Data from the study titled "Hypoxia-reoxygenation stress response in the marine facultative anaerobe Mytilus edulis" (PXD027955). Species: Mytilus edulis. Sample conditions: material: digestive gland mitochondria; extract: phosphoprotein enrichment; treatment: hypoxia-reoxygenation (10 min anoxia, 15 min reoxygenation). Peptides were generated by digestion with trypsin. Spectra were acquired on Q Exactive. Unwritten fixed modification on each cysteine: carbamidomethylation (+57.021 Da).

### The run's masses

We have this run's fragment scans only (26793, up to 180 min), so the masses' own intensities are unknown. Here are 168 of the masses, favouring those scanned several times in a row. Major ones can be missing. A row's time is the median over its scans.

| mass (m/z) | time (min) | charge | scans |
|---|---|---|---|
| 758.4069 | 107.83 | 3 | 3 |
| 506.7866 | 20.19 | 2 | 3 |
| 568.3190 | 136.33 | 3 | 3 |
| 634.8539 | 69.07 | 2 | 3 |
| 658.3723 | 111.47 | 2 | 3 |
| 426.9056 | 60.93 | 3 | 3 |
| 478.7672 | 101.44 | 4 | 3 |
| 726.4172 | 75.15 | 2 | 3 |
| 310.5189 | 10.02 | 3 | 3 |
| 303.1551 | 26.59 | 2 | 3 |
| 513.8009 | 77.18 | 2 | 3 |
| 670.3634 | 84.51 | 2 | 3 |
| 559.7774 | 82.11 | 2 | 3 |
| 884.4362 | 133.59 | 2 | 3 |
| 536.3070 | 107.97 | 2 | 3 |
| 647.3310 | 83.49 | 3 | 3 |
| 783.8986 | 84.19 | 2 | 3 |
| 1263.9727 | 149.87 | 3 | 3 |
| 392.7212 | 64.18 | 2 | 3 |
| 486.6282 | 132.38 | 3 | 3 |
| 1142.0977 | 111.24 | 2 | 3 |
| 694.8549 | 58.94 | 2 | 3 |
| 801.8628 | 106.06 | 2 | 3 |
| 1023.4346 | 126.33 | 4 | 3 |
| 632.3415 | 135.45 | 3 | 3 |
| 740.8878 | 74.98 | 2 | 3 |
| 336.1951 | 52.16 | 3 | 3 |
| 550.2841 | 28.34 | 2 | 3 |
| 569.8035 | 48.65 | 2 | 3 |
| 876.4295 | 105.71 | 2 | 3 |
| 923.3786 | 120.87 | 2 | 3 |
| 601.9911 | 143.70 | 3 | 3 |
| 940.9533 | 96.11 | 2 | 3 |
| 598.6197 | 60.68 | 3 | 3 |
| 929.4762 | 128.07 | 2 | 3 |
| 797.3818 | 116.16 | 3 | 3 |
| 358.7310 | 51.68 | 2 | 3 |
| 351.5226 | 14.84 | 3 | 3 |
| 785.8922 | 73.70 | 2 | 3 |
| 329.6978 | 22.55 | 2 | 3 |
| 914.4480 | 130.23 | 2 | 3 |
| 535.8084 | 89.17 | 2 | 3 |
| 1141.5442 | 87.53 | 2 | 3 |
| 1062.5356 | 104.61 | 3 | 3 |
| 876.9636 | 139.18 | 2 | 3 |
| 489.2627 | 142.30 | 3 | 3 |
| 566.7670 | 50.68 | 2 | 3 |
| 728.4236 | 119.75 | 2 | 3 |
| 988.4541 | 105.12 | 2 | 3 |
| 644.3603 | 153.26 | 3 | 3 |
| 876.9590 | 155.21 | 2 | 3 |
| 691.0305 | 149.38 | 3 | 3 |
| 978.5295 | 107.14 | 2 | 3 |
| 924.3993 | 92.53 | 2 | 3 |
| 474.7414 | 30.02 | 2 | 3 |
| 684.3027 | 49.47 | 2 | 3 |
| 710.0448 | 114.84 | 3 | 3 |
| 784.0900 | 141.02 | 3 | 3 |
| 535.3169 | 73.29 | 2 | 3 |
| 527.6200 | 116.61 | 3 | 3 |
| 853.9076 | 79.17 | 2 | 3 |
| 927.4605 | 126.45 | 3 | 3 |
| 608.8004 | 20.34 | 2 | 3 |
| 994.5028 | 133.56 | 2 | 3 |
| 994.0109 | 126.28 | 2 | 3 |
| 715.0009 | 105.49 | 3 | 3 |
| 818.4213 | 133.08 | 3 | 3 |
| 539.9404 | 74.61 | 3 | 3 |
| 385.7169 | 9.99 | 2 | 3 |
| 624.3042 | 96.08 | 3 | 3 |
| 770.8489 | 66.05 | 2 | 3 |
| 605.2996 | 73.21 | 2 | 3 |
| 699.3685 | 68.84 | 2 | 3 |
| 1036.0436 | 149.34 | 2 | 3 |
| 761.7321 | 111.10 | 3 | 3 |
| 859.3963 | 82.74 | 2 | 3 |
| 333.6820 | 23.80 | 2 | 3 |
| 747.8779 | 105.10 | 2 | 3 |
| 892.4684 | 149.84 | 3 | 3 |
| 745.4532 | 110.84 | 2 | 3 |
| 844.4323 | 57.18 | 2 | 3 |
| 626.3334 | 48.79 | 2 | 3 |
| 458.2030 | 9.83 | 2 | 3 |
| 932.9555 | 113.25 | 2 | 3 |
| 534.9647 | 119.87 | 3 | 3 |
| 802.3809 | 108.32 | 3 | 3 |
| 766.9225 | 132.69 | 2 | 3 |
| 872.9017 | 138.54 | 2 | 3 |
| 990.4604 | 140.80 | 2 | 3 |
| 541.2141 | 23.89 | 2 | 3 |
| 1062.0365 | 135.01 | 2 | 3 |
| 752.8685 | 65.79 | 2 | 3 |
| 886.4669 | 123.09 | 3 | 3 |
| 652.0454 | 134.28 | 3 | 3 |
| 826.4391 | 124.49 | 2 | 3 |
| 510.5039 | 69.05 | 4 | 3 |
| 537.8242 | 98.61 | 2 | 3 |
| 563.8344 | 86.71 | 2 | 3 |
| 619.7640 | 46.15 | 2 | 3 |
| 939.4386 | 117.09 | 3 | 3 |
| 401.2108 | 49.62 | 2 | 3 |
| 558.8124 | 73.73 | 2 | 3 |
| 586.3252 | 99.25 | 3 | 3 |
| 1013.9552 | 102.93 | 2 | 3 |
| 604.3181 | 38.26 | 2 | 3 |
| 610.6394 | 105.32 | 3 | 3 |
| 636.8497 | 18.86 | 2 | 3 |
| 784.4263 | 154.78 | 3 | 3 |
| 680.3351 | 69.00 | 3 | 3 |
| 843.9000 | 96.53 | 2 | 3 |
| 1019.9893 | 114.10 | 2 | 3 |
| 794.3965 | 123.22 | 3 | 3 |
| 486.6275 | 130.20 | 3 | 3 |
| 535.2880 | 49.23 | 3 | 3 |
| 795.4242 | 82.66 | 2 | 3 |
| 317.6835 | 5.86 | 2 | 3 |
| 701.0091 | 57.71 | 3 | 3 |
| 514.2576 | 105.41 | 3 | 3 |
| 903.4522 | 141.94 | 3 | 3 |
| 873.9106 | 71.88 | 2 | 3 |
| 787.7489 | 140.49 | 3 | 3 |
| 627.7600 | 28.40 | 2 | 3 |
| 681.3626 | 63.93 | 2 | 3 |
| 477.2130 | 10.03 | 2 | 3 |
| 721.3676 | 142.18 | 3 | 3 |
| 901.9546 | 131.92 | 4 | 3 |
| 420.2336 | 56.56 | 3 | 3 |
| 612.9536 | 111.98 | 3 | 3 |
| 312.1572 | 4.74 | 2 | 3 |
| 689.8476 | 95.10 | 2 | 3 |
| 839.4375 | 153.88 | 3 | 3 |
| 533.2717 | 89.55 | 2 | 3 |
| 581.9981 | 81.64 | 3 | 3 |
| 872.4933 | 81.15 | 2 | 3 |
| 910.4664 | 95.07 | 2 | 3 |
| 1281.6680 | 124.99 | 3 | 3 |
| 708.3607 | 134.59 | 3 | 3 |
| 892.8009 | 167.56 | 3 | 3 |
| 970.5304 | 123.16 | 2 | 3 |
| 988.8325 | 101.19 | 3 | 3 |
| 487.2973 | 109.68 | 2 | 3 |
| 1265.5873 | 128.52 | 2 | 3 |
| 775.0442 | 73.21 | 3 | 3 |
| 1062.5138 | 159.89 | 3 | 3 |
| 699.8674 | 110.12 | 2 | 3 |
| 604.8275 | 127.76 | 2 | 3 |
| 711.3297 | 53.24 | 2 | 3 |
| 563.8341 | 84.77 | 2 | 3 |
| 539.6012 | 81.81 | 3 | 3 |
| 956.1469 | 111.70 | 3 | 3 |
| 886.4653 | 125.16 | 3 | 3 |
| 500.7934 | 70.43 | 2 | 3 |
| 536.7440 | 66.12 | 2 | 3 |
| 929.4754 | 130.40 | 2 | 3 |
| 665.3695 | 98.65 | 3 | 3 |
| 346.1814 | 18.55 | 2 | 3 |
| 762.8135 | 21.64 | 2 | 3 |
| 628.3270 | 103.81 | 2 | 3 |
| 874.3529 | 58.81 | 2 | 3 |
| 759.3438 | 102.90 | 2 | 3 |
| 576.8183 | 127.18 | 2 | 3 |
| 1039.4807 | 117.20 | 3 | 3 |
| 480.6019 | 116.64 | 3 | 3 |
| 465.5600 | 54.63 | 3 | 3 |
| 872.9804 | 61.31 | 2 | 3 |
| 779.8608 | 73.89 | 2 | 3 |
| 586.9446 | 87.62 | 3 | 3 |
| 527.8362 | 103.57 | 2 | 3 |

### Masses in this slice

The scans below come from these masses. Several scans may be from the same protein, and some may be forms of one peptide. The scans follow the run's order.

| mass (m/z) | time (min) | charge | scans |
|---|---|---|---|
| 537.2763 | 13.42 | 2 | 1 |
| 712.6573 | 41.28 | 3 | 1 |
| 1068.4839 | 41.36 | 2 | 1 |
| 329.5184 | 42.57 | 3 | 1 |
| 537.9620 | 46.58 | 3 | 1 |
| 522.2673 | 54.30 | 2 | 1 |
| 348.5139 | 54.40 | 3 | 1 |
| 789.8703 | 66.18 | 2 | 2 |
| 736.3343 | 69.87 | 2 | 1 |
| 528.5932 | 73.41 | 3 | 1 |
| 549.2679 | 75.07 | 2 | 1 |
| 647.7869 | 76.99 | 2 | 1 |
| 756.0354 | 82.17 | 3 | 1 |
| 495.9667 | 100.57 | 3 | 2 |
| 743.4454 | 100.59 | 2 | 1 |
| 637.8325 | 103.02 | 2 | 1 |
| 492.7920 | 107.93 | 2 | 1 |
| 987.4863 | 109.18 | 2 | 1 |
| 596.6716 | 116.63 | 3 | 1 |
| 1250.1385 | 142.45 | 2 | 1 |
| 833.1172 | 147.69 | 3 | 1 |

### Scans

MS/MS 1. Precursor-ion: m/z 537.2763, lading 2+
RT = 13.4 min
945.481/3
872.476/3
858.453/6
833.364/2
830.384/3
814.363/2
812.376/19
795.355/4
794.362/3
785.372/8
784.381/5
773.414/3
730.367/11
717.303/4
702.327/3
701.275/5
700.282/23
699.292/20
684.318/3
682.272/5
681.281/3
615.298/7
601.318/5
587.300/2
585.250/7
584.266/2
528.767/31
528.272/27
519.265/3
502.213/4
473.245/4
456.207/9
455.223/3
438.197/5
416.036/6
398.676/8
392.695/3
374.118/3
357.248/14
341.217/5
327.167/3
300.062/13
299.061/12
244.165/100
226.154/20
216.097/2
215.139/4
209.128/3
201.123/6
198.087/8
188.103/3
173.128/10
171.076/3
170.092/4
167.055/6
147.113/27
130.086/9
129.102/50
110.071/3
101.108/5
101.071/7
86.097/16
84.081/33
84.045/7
What each peak is: y1 +K at 147.113, y2 +P at 244.165, y3 +I at 357.248, y5 +ED at 601.318, y6 +E at 730.367, y7 +K at 858.453, y8 +S at 945.481, b2 +QS at 216.097, b6 at 717.303, b7 +I at 830.384, y1-H2O at 129.102, y1-NH3 at 130.086, y2-H2O at 226.154, b2-H2O at 198.087, b3-NH3 at 327.167, b4-H2O at 455.223, b4-NH3 at 456.207, b5-H2O at 584.266, b5-NH3 at 585.250, b6-H2O at 699.292, b6-NH3 at 700.282, b7-H2O at 812.376, a1 at 101.071, a2 at 188.103, prec-H2O++ at 528.272, prec-NH3++ at 528.767, internal-EED at 374.118, internal-KEED at 502.213, imm E-H2O at 84.045, imm K-NH3 at 84.081, imm L/I at 86.097, imm K at 101.108
Interpretation: QSKEEDIPK
Confidence: 99%
Other possibilities: -
Source protein: Thioredoxin-related transmembrane protein 1,Thioredoxin-related transmembrane protein 4 (MEDL_69172, A0A8S3VL69)

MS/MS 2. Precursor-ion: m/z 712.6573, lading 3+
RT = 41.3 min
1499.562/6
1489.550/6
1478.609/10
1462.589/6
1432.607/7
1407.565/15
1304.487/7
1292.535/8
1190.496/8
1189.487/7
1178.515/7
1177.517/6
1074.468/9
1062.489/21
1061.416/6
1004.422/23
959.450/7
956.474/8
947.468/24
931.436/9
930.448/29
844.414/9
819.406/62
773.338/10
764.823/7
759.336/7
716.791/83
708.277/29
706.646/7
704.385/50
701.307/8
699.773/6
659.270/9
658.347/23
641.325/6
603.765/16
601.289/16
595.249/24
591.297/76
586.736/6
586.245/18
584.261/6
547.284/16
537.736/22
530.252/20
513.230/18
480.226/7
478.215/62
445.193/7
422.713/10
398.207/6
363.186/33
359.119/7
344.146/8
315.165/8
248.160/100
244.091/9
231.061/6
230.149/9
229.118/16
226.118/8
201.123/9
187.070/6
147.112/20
What each peak is: y1 +K at 147.112, y2 +T at 248.160, y3 +D at 363.186, y4 +D at 478.215, y5 +I at 591.297, y6 +I at 704.385, y7 +D at 819.406, y8 +Q at 947.468, y9 +D at 1062.489, y10 +D at 1177.517, y11 +D at 1292.535, y12 +D at 1407.565, y13 +A at 1478.609, y18++ at 1004.422, b3 +KGE at 315.165, b5 +TN at 530.252, b6 +K at 658.347, b8 +AD at 844.414, b8++ at 422.713, b9 +D at 959.450, b9++ at 480.226, b10 +D at 1074.468, b10++ at 537.736, b11 +D at 1189.487, b11++ at 595.249, b12++ +Q at 659.270, b13 +D at 1432.607, b13++ at 716.791, b14++ +I at 773.338, y2-H2O at 230.149, y8-NH3 at 930.448, b4-H2O at 398.207, b5-NH3 at 513.230, b6-NH3 at 641.325, b11-H2O++ at 586.245, b11-NH3++ at 586.736, b13-NH3++ at 708.277, b14-NH3++ at 764.823, prec-H2O+++ at 706.646, internal-GE at 187.070, internal-DI-CO at 201.123, internal-DI at 229.118, internal-DD at 231.061, internal-DQ at 244.091, internal-IDD at 344.146, internal-DDQ at 359.119, internal-IDDT at 445.193, y10 iso1 at 1178.515, b11 iso1 at 1190.496
Interpretation: KGETNKADDDDQDIIDDTK
Confidence: 99%
Other possibilities: -
Source protein: Thioredoxin-related transmembrane protein 1,Thioredoxin-related transmembrane protein 4 (MEDL_69172, A0A8S3VL69)

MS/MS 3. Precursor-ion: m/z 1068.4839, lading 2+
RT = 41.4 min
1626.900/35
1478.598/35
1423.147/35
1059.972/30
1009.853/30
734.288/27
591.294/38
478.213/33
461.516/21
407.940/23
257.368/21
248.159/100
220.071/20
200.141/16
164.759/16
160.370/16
The same neutral mass as scan 2, at another charge and at about the same time. The peaks in common include scan 2's y2, y4, y5 and y13.
What each peak is: y2 +TK at 248.159, y4 +DD at 478.213, y5 +I at 591.294, y13 at 1478.598, prec-NH3++ at 1059.972, internal-KA at 200.141
Interpretation: KGETNKADDDDQDIIDDTK
Confidence: 60%
Other possibilities: -
Source protein: Thioredoxin-related transmembrane protein 1,Thioredoxin-related transmembrane protein 4 (MEDL_69172, A0A8S3VL69), if the peptide is right

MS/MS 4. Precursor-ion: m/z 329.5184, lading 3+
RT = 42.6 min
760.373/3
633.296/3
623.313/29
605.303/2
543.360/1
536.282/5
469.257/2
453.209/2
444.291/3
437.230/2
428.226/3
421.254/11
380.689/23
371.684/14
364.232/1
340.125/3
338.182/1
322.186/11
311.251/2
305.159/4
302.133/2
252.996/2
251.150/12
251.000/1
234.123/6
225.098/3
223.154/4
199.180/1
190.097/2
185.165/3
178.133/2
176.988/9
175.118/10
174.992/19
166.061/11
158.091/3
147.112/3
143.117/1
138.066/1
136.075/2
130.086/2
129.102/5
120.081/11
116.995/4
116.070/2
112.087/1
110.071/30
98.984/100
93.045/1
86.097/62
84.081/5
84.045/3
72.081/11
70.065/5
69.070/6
What each peak is: y1 +R at 175.118, y2 +F at 322.186, y3 +V at 421.254, y4 +D at 536.282, y5 +S at 623.313, y6 +H at 760.373, y6++ at 380.689, y7++ +I at 437.230, b3 +IIH at 364.232, y1-NH3 at 158.091, y2-NH3 at 305.159, y5-H2O at 605.303, y6-H2O++ at 371.684, y7-H2O++ at 428.226, a2 at 199.180, internal-IH-CO at 223.154, internal-HS at 225.098, internal-IH at 251.150, internal-SDV at 302.133, internal-IHS at 338.182, internal-HSD at 340.125, internal-IHSD at 453.209, imm V at 72.081, imm L/I at 86.097, imm H at 110.071, imm R-NH3 at 112.087, imm F at 120.081
Interpretation: IIHSDVFR
Confidence: 99%
Other possibilities: -
Source protein: Transmembrane 9 superfamily member (MEDL_6781, A0A8S3QA49)

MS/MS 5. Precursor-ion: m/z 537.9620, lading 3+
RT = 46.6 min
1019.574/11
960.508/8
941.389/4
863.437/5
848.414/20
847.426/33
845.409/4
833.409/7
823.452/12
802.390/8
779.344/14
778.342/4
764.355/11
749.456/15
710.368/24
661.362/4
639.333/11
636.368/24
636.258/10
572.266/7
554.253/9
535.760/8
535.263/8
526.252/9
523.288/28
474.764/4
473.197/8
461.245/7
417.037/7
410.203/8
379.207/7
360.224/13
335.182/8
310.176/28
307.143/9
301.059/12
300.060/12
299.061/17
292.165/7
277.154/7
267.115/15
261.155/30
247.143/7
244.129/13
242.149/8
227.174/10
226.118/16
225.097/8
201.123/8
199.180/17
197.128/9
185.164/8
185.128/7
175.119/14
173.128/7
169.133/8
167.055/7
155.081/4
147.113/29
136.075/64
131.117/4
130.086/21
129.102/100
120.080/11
What each peak is: y1 +K at 147.113, y2 +N at 261.155, y3 +V at 360.224, y4 +Y at 523.288, y5 +L at 636.368, y6 +I at 749.456, b2 +YK at 292.165, b5 +DND at 636.258, b6 +K at 764.355, y1-H2O at 129.102, y1-NH3 at 130.086, y2-NH3 at 244.129, y5-NH3++ at 310.176, b7-H2O at 845.409, internal-KDND at 473.197, imm Y at 136.075
Interpretation: YKDNDKVILYVNK
Confidence: 99%
Other possibilities: -
Source protein: Transmembrane 9 superfamily member (MEDL_6781, A0A8S3QA49)

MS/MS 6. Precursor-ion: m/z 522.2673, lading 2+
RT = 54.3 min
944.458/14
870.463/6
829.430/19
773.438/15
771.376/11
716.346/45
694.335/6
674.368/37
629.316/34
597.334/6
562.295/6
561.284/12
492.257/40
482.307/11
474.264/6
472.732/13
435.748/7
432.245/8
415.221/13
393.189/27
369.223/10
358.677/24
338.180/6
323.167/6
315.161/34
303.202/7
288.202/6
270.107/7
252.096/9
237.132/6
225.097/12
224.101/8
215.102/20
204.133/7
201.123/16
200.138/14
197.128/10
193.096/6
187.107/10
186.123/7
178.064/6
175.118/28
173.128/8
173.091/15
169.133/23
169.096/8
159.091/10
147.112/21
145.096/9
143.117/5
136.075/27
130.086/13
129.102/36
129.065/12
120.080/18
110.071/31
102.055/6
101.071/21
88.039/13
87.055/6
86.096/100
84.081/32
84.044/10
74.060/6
What each peak is: y1 +R at 175.118, y3 +SM at 393.189, y4 +V at 492.257, y5 +H at 629.316, y5++ at 315.161, y6 +S at 716.346, y6++ at 358.677, y7 +L at 829.430, y8 +D at 944.458, y8++ at 472.732, b2 +VD at 215.102, b4 +LS at 415.221, a2 at 187.107, internal-LS-CO at 173.128, internal-LS at 201.123, internal-SH at 225.097, internal-HV at 237.132, internal-LSH at 338.180, imm L/I at 86.096, imm D at 88.039, imm H at 110.071
Interpretation: VDLSHVSMR
Confidence: 99%
Other possibilities: -
Source protein: Uncharacterized protein (MEDL_53977, A0A8S3UH89)

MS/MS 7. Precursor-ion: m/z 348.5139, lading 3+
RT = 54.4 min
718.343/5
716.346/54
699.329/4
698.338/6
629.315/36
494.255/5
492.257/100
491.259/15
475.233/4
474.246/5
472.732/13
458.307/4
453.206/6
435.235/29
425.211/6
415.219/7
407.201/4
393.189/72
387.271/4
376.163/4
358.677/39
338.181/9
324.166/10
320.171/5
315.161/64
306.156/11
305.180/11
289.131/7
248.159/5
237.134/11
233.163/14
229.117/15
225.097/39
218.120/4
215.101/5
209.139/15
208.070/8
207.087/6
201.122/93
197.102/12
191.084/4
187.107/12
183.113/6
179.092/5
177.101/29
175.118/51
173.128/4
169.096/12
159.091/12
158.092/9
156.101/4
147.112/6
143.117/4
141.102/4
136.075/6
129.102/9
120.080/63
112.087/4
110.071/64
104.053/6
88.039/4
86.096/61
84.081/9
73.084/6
The same neutral mass as scan 6, in a different charge state and at about the same time. Shared peaks include scan 6's y1, y3, y4, y5, y5++, y6, y6++ and y8++.
What each peak is: y1 +R at 175.118, y2 +M at 306.156, y3 +S at 393.189, y4 +V at 492.257, y5 +H at 629.315, y5++ at 315.161, y6 +S at 716.346, y6++ at 358.677, y8++ +DL at 472.732, b2 +VD at 215.101, b4 +LS at 415.219, y1-NH3 at 158.092, y2-NH3 at 289.131, y3-NH3 at 376.163, y4-H2O at 474.246, y4-NH3 at 475.233, y6-H2O at 698.338, a2 at 187.107, internal-LS-CO at 173.128, internal-LS-H2O at 183.113, internal-SH-CO at 197.102, internal-LS at 201.122, internal-SH-H2O at 207.087, internal-HV-CO at 209.139, internal-SH at 225.097, internal-DL at 229.117, internal-HV at 237.134, internal-LSH-H2O at 320.171, internal-SHV at 324.166, internal-LSH at 338.181, internal-DLSH at 453.206, imm L/I at 86.096, imm D at 88.039, imm M at 104.053, imm H at 110.071, imm R-NH3 at 112.087
Interpretation: VDLSHVSMR
Confidence: 99%
Other possibilities: -
Source protein: Uncharacterized protein (MEDL_53977, A0A8S3UH89)

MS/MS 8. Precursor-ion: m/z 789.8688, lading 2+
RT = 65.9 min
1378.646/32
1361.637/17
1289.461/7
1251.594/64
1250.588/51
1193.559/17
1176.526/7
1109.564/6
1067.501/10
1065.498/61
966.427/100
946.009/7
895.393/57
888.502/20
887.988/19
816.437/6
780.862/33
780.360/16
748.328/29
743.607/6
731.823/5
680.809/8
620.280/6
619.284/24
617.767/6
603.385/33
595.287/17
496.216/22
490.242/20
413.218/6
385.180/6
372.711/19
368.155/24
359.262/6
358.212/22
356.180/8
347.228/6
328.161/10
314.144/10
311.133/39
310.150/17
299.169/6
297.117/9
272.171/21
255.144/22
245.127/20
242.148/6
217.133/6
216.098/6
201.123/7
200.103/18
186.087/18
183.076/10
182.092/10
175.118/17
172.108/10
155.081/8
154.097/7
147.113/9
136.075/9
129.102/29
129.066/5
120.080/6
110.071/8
What each peak is: y1 +K at 147.113, y9 at 966.427, y12 +LNG at 1250.588, y13 +Q at 1378.646, b2 +QA at 200.103, b3 +Q at 328.161, y1-H2O at 129.102, b2-H2O at 182.092, b2-NH3 at 183.076, b3-H2O at 310.150, b3-NH3 at 311.133, b6-NH3 at 595.287, a2 at 172.108, prec-H2O++ at 780.360, prec-NH3++ at 780.862, y12 iso1 at 1251.594
Interpretation: QAQLNGDSSLTDNSK isolated at M+1
Confidence: 40%
Other possibilities: AQQGNGQGVYNEWK, 15%
Source protein: KLF8_12 (MEDL_60840, A0A8S3UYR6), if the peptide is right

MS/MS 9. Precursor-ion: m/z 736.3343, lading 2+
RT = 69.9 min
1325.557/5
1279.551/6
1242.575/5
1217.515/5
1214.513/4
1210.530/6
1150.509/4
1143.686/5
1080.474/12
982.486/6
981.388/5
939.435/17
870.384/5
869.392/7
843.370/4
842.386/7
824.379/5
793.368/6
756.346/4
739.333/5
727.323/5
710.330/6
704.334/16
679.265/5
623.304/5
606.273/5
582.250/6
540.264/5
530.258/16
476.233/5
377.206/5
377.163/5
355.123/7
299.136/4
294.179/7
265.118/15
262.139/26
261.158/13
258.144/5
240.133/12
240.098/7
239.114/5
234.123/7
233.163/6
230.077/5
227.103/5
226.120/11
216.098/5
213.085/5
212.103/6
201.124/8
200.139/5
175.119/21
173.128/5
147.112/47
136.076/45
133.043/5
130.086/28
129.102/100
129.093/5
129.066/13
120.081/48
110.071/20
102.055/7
What each peak is: y1 +K at 147.112, y2 +D at 262.139, y3 +D at 377.163, y4 +V at 476.233, y5 +F at 623.304, y6 +S at 710.330, y10 at 1214.513, b2 +KE at 258.144, b10 at 1210.530, b11 +D at 1325.557, y1-H2O at 129.102, y1-NH3 at 130.086, y5-NH3 at 606.273, y7-CH4SO at 793.368, b2-H2O at 240.133, prec-CH4SO++ at 704.334, prec-H2O++ at 727.323, imm E at 102.055, imm F at 120.081
Interpretation: KEDELM[Oxidation]SFVDDK
Confidence: 99%
Other possibilities: -
Source protein: Thioredoxin-related transmembrane protein 1,Thioredoxin-related transmembrane protein 4 (MEDL_69172, A0A8S3VL69)

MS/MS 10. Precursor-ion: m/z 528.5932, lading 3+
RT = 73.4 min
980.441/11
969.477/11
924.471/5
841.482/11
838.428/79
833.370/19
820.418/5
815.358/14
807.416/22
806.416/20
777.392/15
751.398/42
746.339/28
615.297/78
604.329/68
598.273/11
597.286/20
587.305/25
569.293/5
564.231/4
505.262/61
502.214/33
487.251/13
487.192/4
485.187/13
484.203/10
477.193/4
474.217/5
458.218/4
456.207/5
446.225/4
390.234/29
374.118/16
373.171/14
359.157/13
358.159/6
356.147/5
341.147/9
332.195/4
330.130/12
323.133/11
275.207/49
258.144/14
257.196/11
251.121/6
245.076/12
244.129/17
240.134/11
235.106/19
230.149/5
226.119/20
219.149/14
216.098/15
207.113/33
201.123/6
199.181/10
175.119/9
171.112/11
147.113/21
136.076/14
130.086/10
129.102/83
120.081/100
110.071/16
What each peak is: y1 +K at 147.113, y2 +K at 275.207, y3 +D at 390.234, y4 +D at 505.262, y5 +V at 604.329, y6 +F at 751.398, y7 +S at 838.428, y8 +M at 969.477, b2 +KE at 258.144, b3 +D at 373.171, b4 +E at 502.214, b5 +L at 615.297, b6 +M at 746.339, b7 +S at 833.370, b8 +F at 980.441, y1-H2O at 129.102, y1-NH3 at 130.086, y2-H2O at 257.196, y4-H2O at 487.251, y4-H2O++ at 244.129, y5-NH3 at 587.305, y7-H2O at 820.418, b2-H2O at 240.134, b3-NH3 at 356.147, b4-H2O at 484.203, b4-NH3 at 485.187, b5-H2O at 597.286, b5-NH3 at 598.273, b7-H2O at 815.358, a2 at 230.149, a4 at 474.217, internal-SF-CO at 207.113, internal-SF at 235.106, internal-ED at 245.076, internal-VDD at 330.130, internal-DEL at 358.159, internal-DDK at 359.157, internal-EDE at 374.118, imm F at 120.081
Interpretation: KEDELMSFVDDKK
Confidence: 99%
Other possibilities: -
Source protein: Thioredoxin-related transmembrane protein 1,Thioredoxin-related transmembrane protein 4 (MEDL_69172, A0A8S3VL69)

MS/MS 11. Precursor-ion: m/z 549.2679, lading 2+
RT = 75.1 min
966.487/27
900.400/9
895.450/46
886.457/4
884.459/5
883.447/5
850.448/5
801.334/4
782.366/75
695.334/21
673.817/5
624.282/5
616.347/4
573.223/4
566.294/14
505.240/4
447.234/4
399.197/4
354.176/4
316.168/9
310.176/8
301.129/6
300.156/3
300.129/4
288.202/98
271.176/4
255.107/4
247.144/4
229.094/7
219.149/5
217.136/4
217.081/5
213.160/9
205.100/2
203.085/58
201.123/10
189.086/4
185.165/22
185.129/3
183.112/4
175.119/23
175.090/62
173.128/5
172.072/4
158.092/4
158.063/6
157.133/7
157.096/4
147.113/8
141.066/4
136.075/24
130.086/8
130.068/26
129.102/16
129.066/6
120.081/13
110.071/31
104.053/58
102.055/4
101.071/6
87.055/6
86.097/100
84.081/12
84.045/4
What each peak is: y1 +R at 175.119, y2 +I at 288.202, y4 +YD at 566.294, y5 +E at 695.334, y6 +S at 782.366, y7 +L at 895.450, y8 +A at 966.487, b2 +MA at 203.085, b3 +L at 316.168, y1-NH3 at 158.092, y2-NH3 at 271.176, a2 at 175.090, internal-AL-CO at 157.133, internal-LS-CO at 173.128, internal-LS-H2O at 183.112, internal-AL at 185.129, internal-SE-CO at 189.086, internal-LS at 201.123, internal-SE at 217.081, imm E-H2O at 84.045, imm L/I at 86.097, imm E at 102.055, imm M at 104.053, imm Y at 136.075
Interpretation: MALSEYDIR
Confidence: 99%
Other possibilities: -
Source protein: Transmembrane 9 superfamily member (MEDL_6781, A0A8S3QA49)

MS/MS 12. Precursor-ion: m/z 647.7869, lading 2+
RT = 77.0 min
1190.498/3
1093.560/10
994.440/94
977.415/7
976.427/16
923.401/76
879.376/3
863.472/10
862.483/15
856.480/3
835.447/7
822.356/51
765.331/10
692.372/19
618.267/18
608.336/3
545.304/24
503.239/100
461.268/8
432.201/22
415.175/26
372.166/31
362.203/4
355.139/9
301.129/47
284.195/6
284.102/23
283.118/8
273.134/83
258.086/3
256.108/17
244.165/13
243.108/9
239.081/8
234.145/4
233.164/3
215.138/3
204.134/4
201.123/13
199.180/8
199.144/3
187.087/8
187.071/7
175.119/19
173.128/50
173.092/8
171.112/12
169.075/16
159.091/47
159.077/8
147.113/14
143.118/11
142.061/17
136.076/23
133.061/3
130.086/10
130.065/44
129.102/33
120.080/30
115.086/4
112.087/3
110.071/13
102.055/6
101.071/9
What each peak is: y1 +R at 175.119, y3 +PC at 432.201, y4 +A at 503.239, y5 +D at 618.267, y6 +F at 765.331, y7 +G at 822.356, y8 +T at 923.401, y9 +A at 994.440, b2 +NW at 301.129, b3 +A at 372.166, y3-NH3 at 415.175, y9-H2O at 976.427, y9-NH3 at 977.415, b2-H2O at 283.118, b2-NH3 at 284.102, b3-NH3 at 355.139, a2 at 273.134, internal-TG at 159.077, internal-AT at 173.092, internal-DA at 187.071, imm R-NH3 at 112.087, imm F at 120.080, imm W at 159.091
Interpretation: NWATGFDAPCR
Confidence: 99%
Other possibilities: -
Source protein: Transmembrane 9 superfamily member (MEDL_6781, A0A8S3QA49)

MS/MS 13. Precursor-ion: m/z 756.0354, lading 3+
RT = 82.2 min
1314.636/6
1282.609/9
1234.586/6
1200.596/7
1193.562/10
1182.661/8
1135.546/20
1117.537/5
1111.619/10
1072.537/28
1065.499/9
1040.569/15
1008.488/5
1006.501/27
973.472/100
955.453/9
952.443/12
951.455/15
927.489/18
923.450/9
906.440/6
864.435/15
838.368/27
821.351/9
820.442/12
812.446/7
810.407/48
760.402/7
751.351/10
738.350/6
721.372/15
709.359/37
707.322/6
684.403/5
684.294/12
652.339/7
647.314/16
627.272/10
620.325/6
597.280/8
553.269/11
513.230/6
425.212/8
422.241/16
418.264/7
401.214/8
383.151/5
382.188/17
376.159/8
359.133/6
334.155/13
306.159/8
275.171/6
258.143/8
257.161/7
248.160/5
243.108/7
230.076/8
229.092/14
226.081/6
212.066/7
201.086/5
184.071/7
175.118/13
What each peak is: y1 +R at 175.118, y3 +SY at 425.212, y4 +Q at 553.269, y5 +V at 652.339, y6 +G at 709.359, y7 +T at 810.407, y8 +Y at 973.472, y9 +V at 1072.537, y10 +Q at 1200.596, y11 +N at 1314.636, b3 +MLH at 382.188, b4 +M at 513.230, b5 +N at 627.272, b6 +G at 684.294, b8 +PG at 838.368, b9 +I at 951.455, b10 +N at 1065.499, b11 +Q at 1193.562, b11++ at 597.280, y8-H2O at 955.453, a9 at 923.450, internal-NQ at 243.108, internal-TGV at 258.143, internal-HMN at 383.151
Interpretation: MLHMNGPGINQVYTGVQSYR isolated at M+1
Confidence: 99%
Other possibilities: -
Source protein: Uncharacterized protein (MEDL_53977, A0A8S3UH89)

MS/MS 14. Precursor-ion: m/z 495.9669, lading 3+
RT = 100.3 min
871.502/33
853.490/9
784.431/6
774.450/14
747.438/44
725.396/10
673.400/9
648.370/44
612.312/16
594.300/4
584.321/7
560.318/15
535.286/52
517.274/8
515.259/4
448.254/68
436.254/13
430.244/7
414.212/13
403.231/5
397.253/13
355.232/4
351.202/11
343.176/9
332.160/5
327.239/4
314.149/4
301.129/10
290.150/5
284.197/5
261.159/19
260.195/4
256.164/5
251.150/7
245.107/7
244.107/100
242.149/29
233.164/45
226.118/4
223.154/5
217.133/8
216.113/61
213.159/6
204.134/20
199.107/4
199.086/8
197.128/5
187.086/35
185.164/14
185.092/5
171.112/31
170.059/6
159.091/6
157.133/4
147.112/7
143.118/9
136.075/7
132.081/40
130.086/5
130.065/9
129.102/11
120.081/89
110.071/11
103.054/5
What each peak is: y1 +K at 147.112, y2 +I at 260.195, y3 +H at 397.253, y4 +Y at 560.318, y5 +I at 673.400, y6 +T at 774.450, y7 +P at 871.502, y7++ at 436.254, b2 +FL at 261.159, y1-H2O at 129.102, y1-NH3 at 130.086, y7-H2O at 853.490, a2 at 233.164, internal-VAA at 242.149, internal-AAL at 256.164, internal-LVA at 284.197, internal-LVAA at 355.232, internal-IYH at 414.212, internal-TIYH at 515.259, internal-PTIYH at 612.312, internal-PTIYHI at 725.396, imm H at 110.071, imm F at 120.081, imm Y at 136.075
Interpretation: FLVAALPTIYHIK
Confidence: 99%
Other possibilities: -
Source protein: Thioredoxin-related transmembrane protein 1,Thioredoxin-related transmembrane protein 4 (MEDL_69172, A0A8S3VL69)

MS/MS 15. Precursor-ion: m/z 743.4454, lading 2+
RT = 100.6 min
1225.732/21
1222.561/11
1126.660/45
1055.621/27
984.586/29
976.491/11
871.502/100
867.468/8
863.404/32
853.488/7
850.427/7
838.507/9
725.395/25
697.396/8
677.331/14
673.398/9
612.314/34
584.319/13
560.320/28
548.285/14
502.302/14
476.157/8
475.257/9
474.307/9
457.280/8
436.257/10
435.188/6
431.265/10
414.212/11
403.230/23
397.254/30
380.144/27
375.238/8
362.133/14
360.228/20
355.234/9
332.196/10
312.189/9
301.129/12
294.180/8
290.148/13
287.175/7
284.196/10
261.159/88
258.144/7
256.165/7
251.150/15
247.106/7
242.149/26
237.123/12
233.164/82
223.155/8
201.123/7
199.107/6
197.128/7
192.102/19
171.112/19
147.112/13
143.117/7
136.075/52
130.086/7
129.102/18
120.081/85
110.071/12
Same neutral mass as scan 14, in a different charge state and at about the same time. Recurring here: that scan's b2, y1, y3, y4, y5, y7 and y7++.
What each peak is: y1 +K at 147.112, y3 +HI at 397.254, y4 +Y at 560.320, y5 +I at 673.398, y7 +PT at 871.502, y7++ at 436.257, y8 +L at 984.586, y9 +A at 1055.621, y10 +A at 1126.660, y11 +V at 1225.732, b2 +FL at 261.159, b3 +V at 360.228, b4 +A at 431.265, b5 +A at 502.302, y1-H2O at 129.102, y1-NH3 at 130.086, y7-H2O at 853.488, a2 at 233.164, a5 at 474.307, internal-VA-CO at 143.117, internal-VA at 171.112, internal-PT at 199.107, internal-HI-CO at 223.155, internal-VAA at 242.149, internal-HI at 251.150, internal-AAL at 256.165, internal-LVA at 284.196, internal-LPT-H2O at 294.180, internal-YH at 301.129, internal-LPT at 312.189, internal-LVAA at 355.234, internal-IYH at 414.212, internal-PTIY at 475.257, internal-PTIYH at 612.314, internal-PTIYHI at 725.395, imm H at 110.071, imm F at 120.081, imm Y at 136.075
Interpretation: FLVAALPTIYHIK
Confidence: 99%
Other possibilities: -
Source protein: Thioredoxin-related transmembrane protein 1,Thioredoxin-related transmembrane protein 4 (MEDL_69172, A0A8S3VL69)

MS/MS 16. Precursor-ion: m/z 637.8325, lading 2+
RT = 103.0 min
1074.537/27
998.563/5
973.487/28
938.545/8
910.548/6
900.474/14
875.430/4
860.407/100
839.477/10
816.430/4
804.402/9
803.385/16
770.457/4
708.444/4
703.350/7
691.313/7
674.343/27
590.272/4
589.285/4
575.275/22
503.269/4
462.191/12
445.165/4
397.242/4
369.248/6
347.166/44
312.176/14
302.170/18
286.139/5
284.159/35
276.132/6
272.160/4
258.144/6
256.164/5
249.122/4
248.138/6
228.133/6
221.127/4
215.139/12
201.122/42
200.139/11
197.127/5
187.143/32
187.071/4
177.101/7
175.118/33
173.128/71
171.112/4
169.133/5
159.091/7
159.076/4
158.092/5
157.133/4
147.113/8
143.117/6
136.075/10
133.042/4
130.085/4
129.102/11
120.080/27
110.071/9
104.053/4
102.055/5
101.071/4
What each peak is: y1 +R at 175.118, y3 +GD at 347.166, y4 +D at 462.191, y5 +L at 575.275, y6 +V at 674.343, y7 +E at 803.385, y8 +G at 860.407, y9 +L at 973.487, y10 +T at 1074.537, b2 +SL at 201.122, b3 +T at 302.170, y1-NH3 at 158.092, y4-NH3 at 445.165, b3-H2O at 284.159, b4-H2O at 397.242, a2 at 173.128, internal-LG-CO at 143.117, internal-GE-CO at 159.076, internal-LG at 171.112, internal-GE at 187.071, internal-LT-CO at 187.143, internal-LT-H2O at 197.127, internal-LT at 215.139, internal-TLG at 272.160, internal-GEV at 286.139, imm E at 102.055
Interpretation: SLTLGEVLDGDR
Confidence: 99%
Other possibilities: -
Source protein: Transmembrane 9 superfamily member (MEDL_6781, A0A8S3QA49)

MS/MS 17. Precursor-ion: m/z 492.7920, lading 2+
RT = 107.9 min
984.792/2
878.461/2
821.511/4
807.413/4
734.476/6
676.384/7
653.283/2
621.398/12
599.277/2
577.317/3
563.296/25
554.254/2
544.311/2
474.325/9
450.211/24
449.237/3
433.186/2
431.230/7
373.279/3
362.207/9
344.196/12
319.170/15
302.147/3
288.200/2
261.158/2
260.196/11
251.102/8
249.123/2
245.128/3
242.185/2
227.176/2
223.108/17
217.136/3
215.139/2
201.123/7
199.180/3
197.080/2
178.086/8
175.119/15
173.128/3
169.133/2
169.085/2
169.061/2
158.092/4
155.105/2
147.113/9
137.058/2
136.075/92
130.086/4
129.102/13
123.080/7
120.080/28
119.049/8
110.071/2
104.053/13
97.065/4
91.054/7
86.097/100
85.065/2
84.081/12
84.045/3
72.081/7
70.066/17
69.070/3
What each peak is: y1 +K at 147.113, y2 +L at 260.196, y3 +I at 373.279, y4 +T at 474.325, y5 +F at 621.398, y6 +I at 734.476, y7 +S at 821.511, b2 +YS at 251.102, y1-H2O at 129.102, y1-NH3 at 130.086, y2-H2O at 242.185, a2 at 223.108, internal-SI-CO at 173.128, internal-IL-CO at 199.180, internal-SI at 201.123, internal-TI at 215.139, internal-IL at 227.176, internal-FT at 249.123, internal-IF at 261.158, internal-IFT-H2O at 344.196, internal-IFT at 362.207, internal-SIFT at 449.237, imm K-NH3 at 84.081, imm L/I at 86.097, imm F at 120.080, imm Y at 136.075
Interpretation: YSIFTILK
Confidence: 99%
Other possibilities: -
Source protein: SLC22A4_5 (MEDL_7902, A0A8S3Q826)

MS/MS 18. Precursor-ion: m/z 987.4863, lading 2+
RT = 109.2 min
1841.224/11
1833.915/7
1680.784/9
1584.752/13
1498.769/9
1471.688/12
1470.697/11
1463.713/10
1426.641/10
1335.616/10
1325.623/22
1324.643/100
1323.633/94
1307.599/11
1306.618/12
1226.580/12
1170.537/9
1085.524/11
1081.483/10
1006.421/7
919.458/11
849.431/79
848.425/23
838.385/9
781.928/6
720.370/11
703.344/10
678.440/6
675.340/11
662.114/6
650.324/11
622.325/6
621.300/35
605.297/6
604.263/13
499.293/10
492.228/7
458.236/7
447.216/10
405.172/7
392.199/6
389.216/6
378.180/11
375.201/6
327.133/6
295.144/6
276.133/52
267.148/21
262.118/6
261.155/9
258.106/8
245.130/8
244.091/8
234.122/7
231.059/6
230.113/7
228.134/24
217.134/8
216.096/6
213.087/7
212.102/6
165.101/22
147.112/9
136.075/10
What each peak is: y1 +K at 147.112, y3 +NM at 392.199, y5 +TQ at 621.300, y6 +V at 720.370, y8 +GA at 848.425, y9 +A at 919.458, y12 +GSY at 1226.580, y13 +P at 1323.633, y14 +F at 1470.697, y15 +N at 1584.752, b2 +FQ at 276.133, b3 +L at 389.216, b5 +NF at 650.324, y6-NH3 at 703.344, y13-NH3 at 1306.618, y16-NH3 at 1680.784, b13-NH3 at 1335.616, internal-TQ-H2O at 212.102, internal-LN at 228.134, internal-TQ at 230.113, internal-NF-CO at 234.122, internal-NF at 262.118, internal-LNF at 375.201, internal-PGSY at 405.172, imm Y at 136.075, y8 iso1 at 849.431, y13 iso1 at 1324.643, y14 iso1 at 1471.688
Interpretation: FQLNFPGSYAGAVTQNMK isolated at M+1
Confidence: 99%
Other possibilities: -
Source protein: Uncharacterized protein (MEDL_53977, A0A8S3UH89)

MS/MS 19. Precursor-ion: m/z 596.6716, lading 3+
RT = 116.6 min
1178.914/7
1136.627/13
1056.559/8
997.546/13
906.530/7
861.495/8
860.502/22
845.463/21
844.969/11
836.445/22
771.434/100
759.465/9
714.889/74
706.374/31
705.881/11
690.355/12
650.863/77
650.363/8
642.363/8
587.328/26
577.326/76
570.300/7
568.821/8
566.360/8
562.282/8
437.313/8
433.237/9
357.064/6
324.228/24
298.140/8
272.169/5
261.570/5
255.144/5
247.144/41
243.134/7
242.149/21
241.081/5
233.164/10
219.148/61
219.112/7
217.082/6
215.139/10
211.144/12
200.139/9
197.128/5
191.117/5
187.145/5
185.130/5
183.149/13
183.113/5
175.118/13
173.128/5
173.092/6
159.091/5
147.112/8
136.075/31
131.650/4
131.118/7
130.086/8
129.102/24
What each peak is: y1 +R at 175.118, y2 +P at 272.169, y5 +PAF at 587.328, y10++ at 577.326, y11++ +F at 650.863, y12++ +Q at 714.889, y13++ +L at 771.434, y14++ +F at 844.969, b2 +VF at 247.144, y2-NH3 at 255.144, y5-NH3 at 570.300, y10-NH3 at 1136.627, y10-NH3++ at 568.821, y12-H2O++ at 705.881, y12-NH3++ at 706.374, y14-NH3++ at 836.445, a2 at 219.148, internal-AL at 185.130, internal-AF-CO at 191.117, internal-AF at 219.112, internal-LQ at 242.149, internal-PEA at 298.140
Interpretation: VFLQFPEALRPAFPR
Confidence: 99%
Other possibilities: -
Source protein: AP3D (MEDL_25984, A0A8S3S041)

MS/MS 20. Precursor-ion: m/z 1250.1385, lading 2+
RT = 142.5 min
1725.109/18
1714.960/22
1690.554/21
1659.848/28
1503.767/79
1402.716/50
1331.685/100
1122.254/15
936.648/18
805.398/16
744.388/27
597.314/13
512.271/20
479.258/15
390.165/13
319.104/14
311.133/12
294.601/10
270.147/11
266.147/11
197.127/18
What each peak is: y5 at 597.314, y6 +F at 744.388, y11 at 1331.685, y12 +A at 1402.716, y13 +T at 1503.767, y15 +GV at 1659.848, b3-H2O at 311.133, internal-PV at 197.127, internal-PYE at 390.165, internal-PVSLD at 512.271
Interpretation: EQAPVSLDGVTAPYEVVFTYSVK
Confidence: 90%
Other possibilities: -
Source protein: Transmembrane 9 superfamily member (MEDL_6781, A0A8S3QA49)

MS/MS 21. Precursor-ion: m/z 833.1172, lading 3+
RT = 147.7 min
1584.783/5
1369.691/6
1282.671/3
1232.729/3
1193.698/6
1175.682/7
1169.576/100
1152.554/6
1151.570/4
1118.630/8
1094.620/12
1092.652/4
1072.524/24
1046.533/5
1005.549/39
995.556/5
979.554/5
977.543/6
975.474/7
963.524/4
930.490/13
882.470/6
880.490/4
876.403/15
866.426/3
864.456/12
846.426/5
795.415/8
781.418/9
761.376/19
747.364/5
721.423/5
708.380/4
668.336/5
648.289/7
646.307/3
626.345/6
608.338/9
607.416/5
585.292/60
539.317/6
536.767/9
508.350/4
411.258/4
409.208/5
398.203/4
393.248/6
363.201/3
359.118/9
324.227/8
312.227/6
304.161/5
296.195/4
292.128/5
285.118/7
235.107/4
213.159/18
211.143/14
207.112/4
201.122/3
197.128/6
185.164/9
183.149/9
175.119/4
What each peak is: nothing assigned
Interpretation: unknown

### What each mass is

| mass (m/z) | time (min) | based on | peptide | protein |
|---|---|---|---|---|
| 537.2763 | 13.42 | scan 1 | QSKEEDIPK | Thioredoxin-related transmembrane protein 1,Thioredoxin-related transmembrane protein 4 (A0A8S3VL69) |
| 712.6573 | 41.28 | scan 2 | KGETNKADDDDQDIIDDTK | Thioredoxin-related transmembrane protein 1,Thioredoxin-related transmembrane protein 4 (A0A8S3VL69) |
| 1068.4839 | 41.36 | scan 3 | KGETNKADDDDQDIIDDTK (uncertain) | Thioredoxin-related transmembrane protein 1,Thioredoxin-related transmembrane protein 4 (A0A8S3VL69), if the peptide is right |
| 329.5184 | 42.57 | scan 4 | IIHSDVFR | Transmembrane 9 superfamily member (A0A8S3QA49) |
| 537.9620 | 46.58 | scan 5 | YKDNDKVILYVNK | Transmembrane 9 superfamily member (A0A8S3QA49) |
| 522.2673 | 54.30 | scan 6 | VDLSHVSMR | Uncharacterized protein (A0A8S3UH89) |
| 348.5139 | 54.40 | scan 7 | VDLSHVSMR | Uncharacterized protein (A0A8S3UH89) |
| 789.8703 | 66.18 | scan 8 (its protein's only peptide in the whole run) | QAQLNGDSSLTDNSK isolated at M+1 (only a guess) | KLF8_12 (A0A8S3UYR6), if the peptide is right (rests on one peptide) |
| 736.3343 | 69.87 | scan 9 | KEDELM[Oxidation]SFVDDK | Thioredoxin-related transmembrane protein 1,Thioredoxin-related transmembrane protein 4 (A0A8S3VL69) |
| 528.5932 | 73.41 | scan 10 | KEDELMSFVDDKK | Thioredoxin-related transmembrane protein 1,Thioredoxin-related transmembrane protein 4 (A0A8S3VL69) |
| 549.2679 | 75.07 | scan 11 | MALSEYDIR | Transmembrane 9 superfamily member (A0A8S3QA49) |
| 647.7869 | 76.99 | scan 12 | NWATGFDAPCR | Transmembrane 9 superfamily member (A0A8S3QA49) |
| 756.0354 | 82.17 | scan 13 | MLHMNGPGINQVYTGVQSYR isolated at M+1 | Uncharacterized protein (A0A8S3UH89) |
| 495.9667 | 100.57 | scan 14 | FLVAALPTIYHIK | Thioredoxin-related transmembrane protein 1,Thioredoxin-related transmembrane protein 4 (A0A8S3VL69) |
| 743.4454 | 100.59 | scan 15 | FLVAALPTIYHIK | Thioredoxin-related transmembrane protein 1,Thioredoxin-related transmembrane protein 4 (A0A8S3VL69) |
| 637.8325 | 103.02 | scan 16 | SLTLGEVLDGDR | Transmembrane 9 superfamily member (A0A8S3QA49) |
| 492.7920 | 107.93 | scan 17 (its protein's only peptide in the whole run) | YSIFTILK | SLC22A4_5 (A0A8S3Q826) (rests on one peptide) |
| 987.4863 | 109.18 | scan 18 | FQLNFPGSYAGAVTQNMK isolated at M+1 | Uncharacterized protein (A0A8S3UH89) |
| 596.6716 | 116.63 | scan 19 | VFLQFPEALRPAFPR | AP3D (A0A8S3S041) |
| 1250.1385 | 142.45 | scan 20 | EQAPVSLDGVTAPYEVVFTYSVK | Transmembrane 9 superfamily member (A0A8S3QA49) |
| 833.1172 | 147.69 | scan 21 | unlabelled | - |

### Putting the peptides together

- Scans 1, 2, 9, 10, 14 and 15: 5 peptides of Thioredoxin-related transmembrane protein 1,Thioredoxin-related transmembrane protein 4 (MEDL_69172, A0A8S3VL69). These scans cover residues 64-76, 88-100, 192-210 and 228-236 of its 254 residues. Scan 3 may belong here too.
- Scans 4, 5, 11, 12, 16 and 20: 6 peptides of Transmembrane 9 superfamily member (MEDL_6781, A0A8S3QA49). These scans cover residues 21-33, 61-81, 168-190, 270-277 and 393-403 of its 563 residues.
- Scans 6, 7, 13 and 18: 3 peptides of Uncharacterized protein (MEDL_53977, A0A8S3UH89). These scans cover residues 142-161, 346-354 and 433-450 of its 592 residues.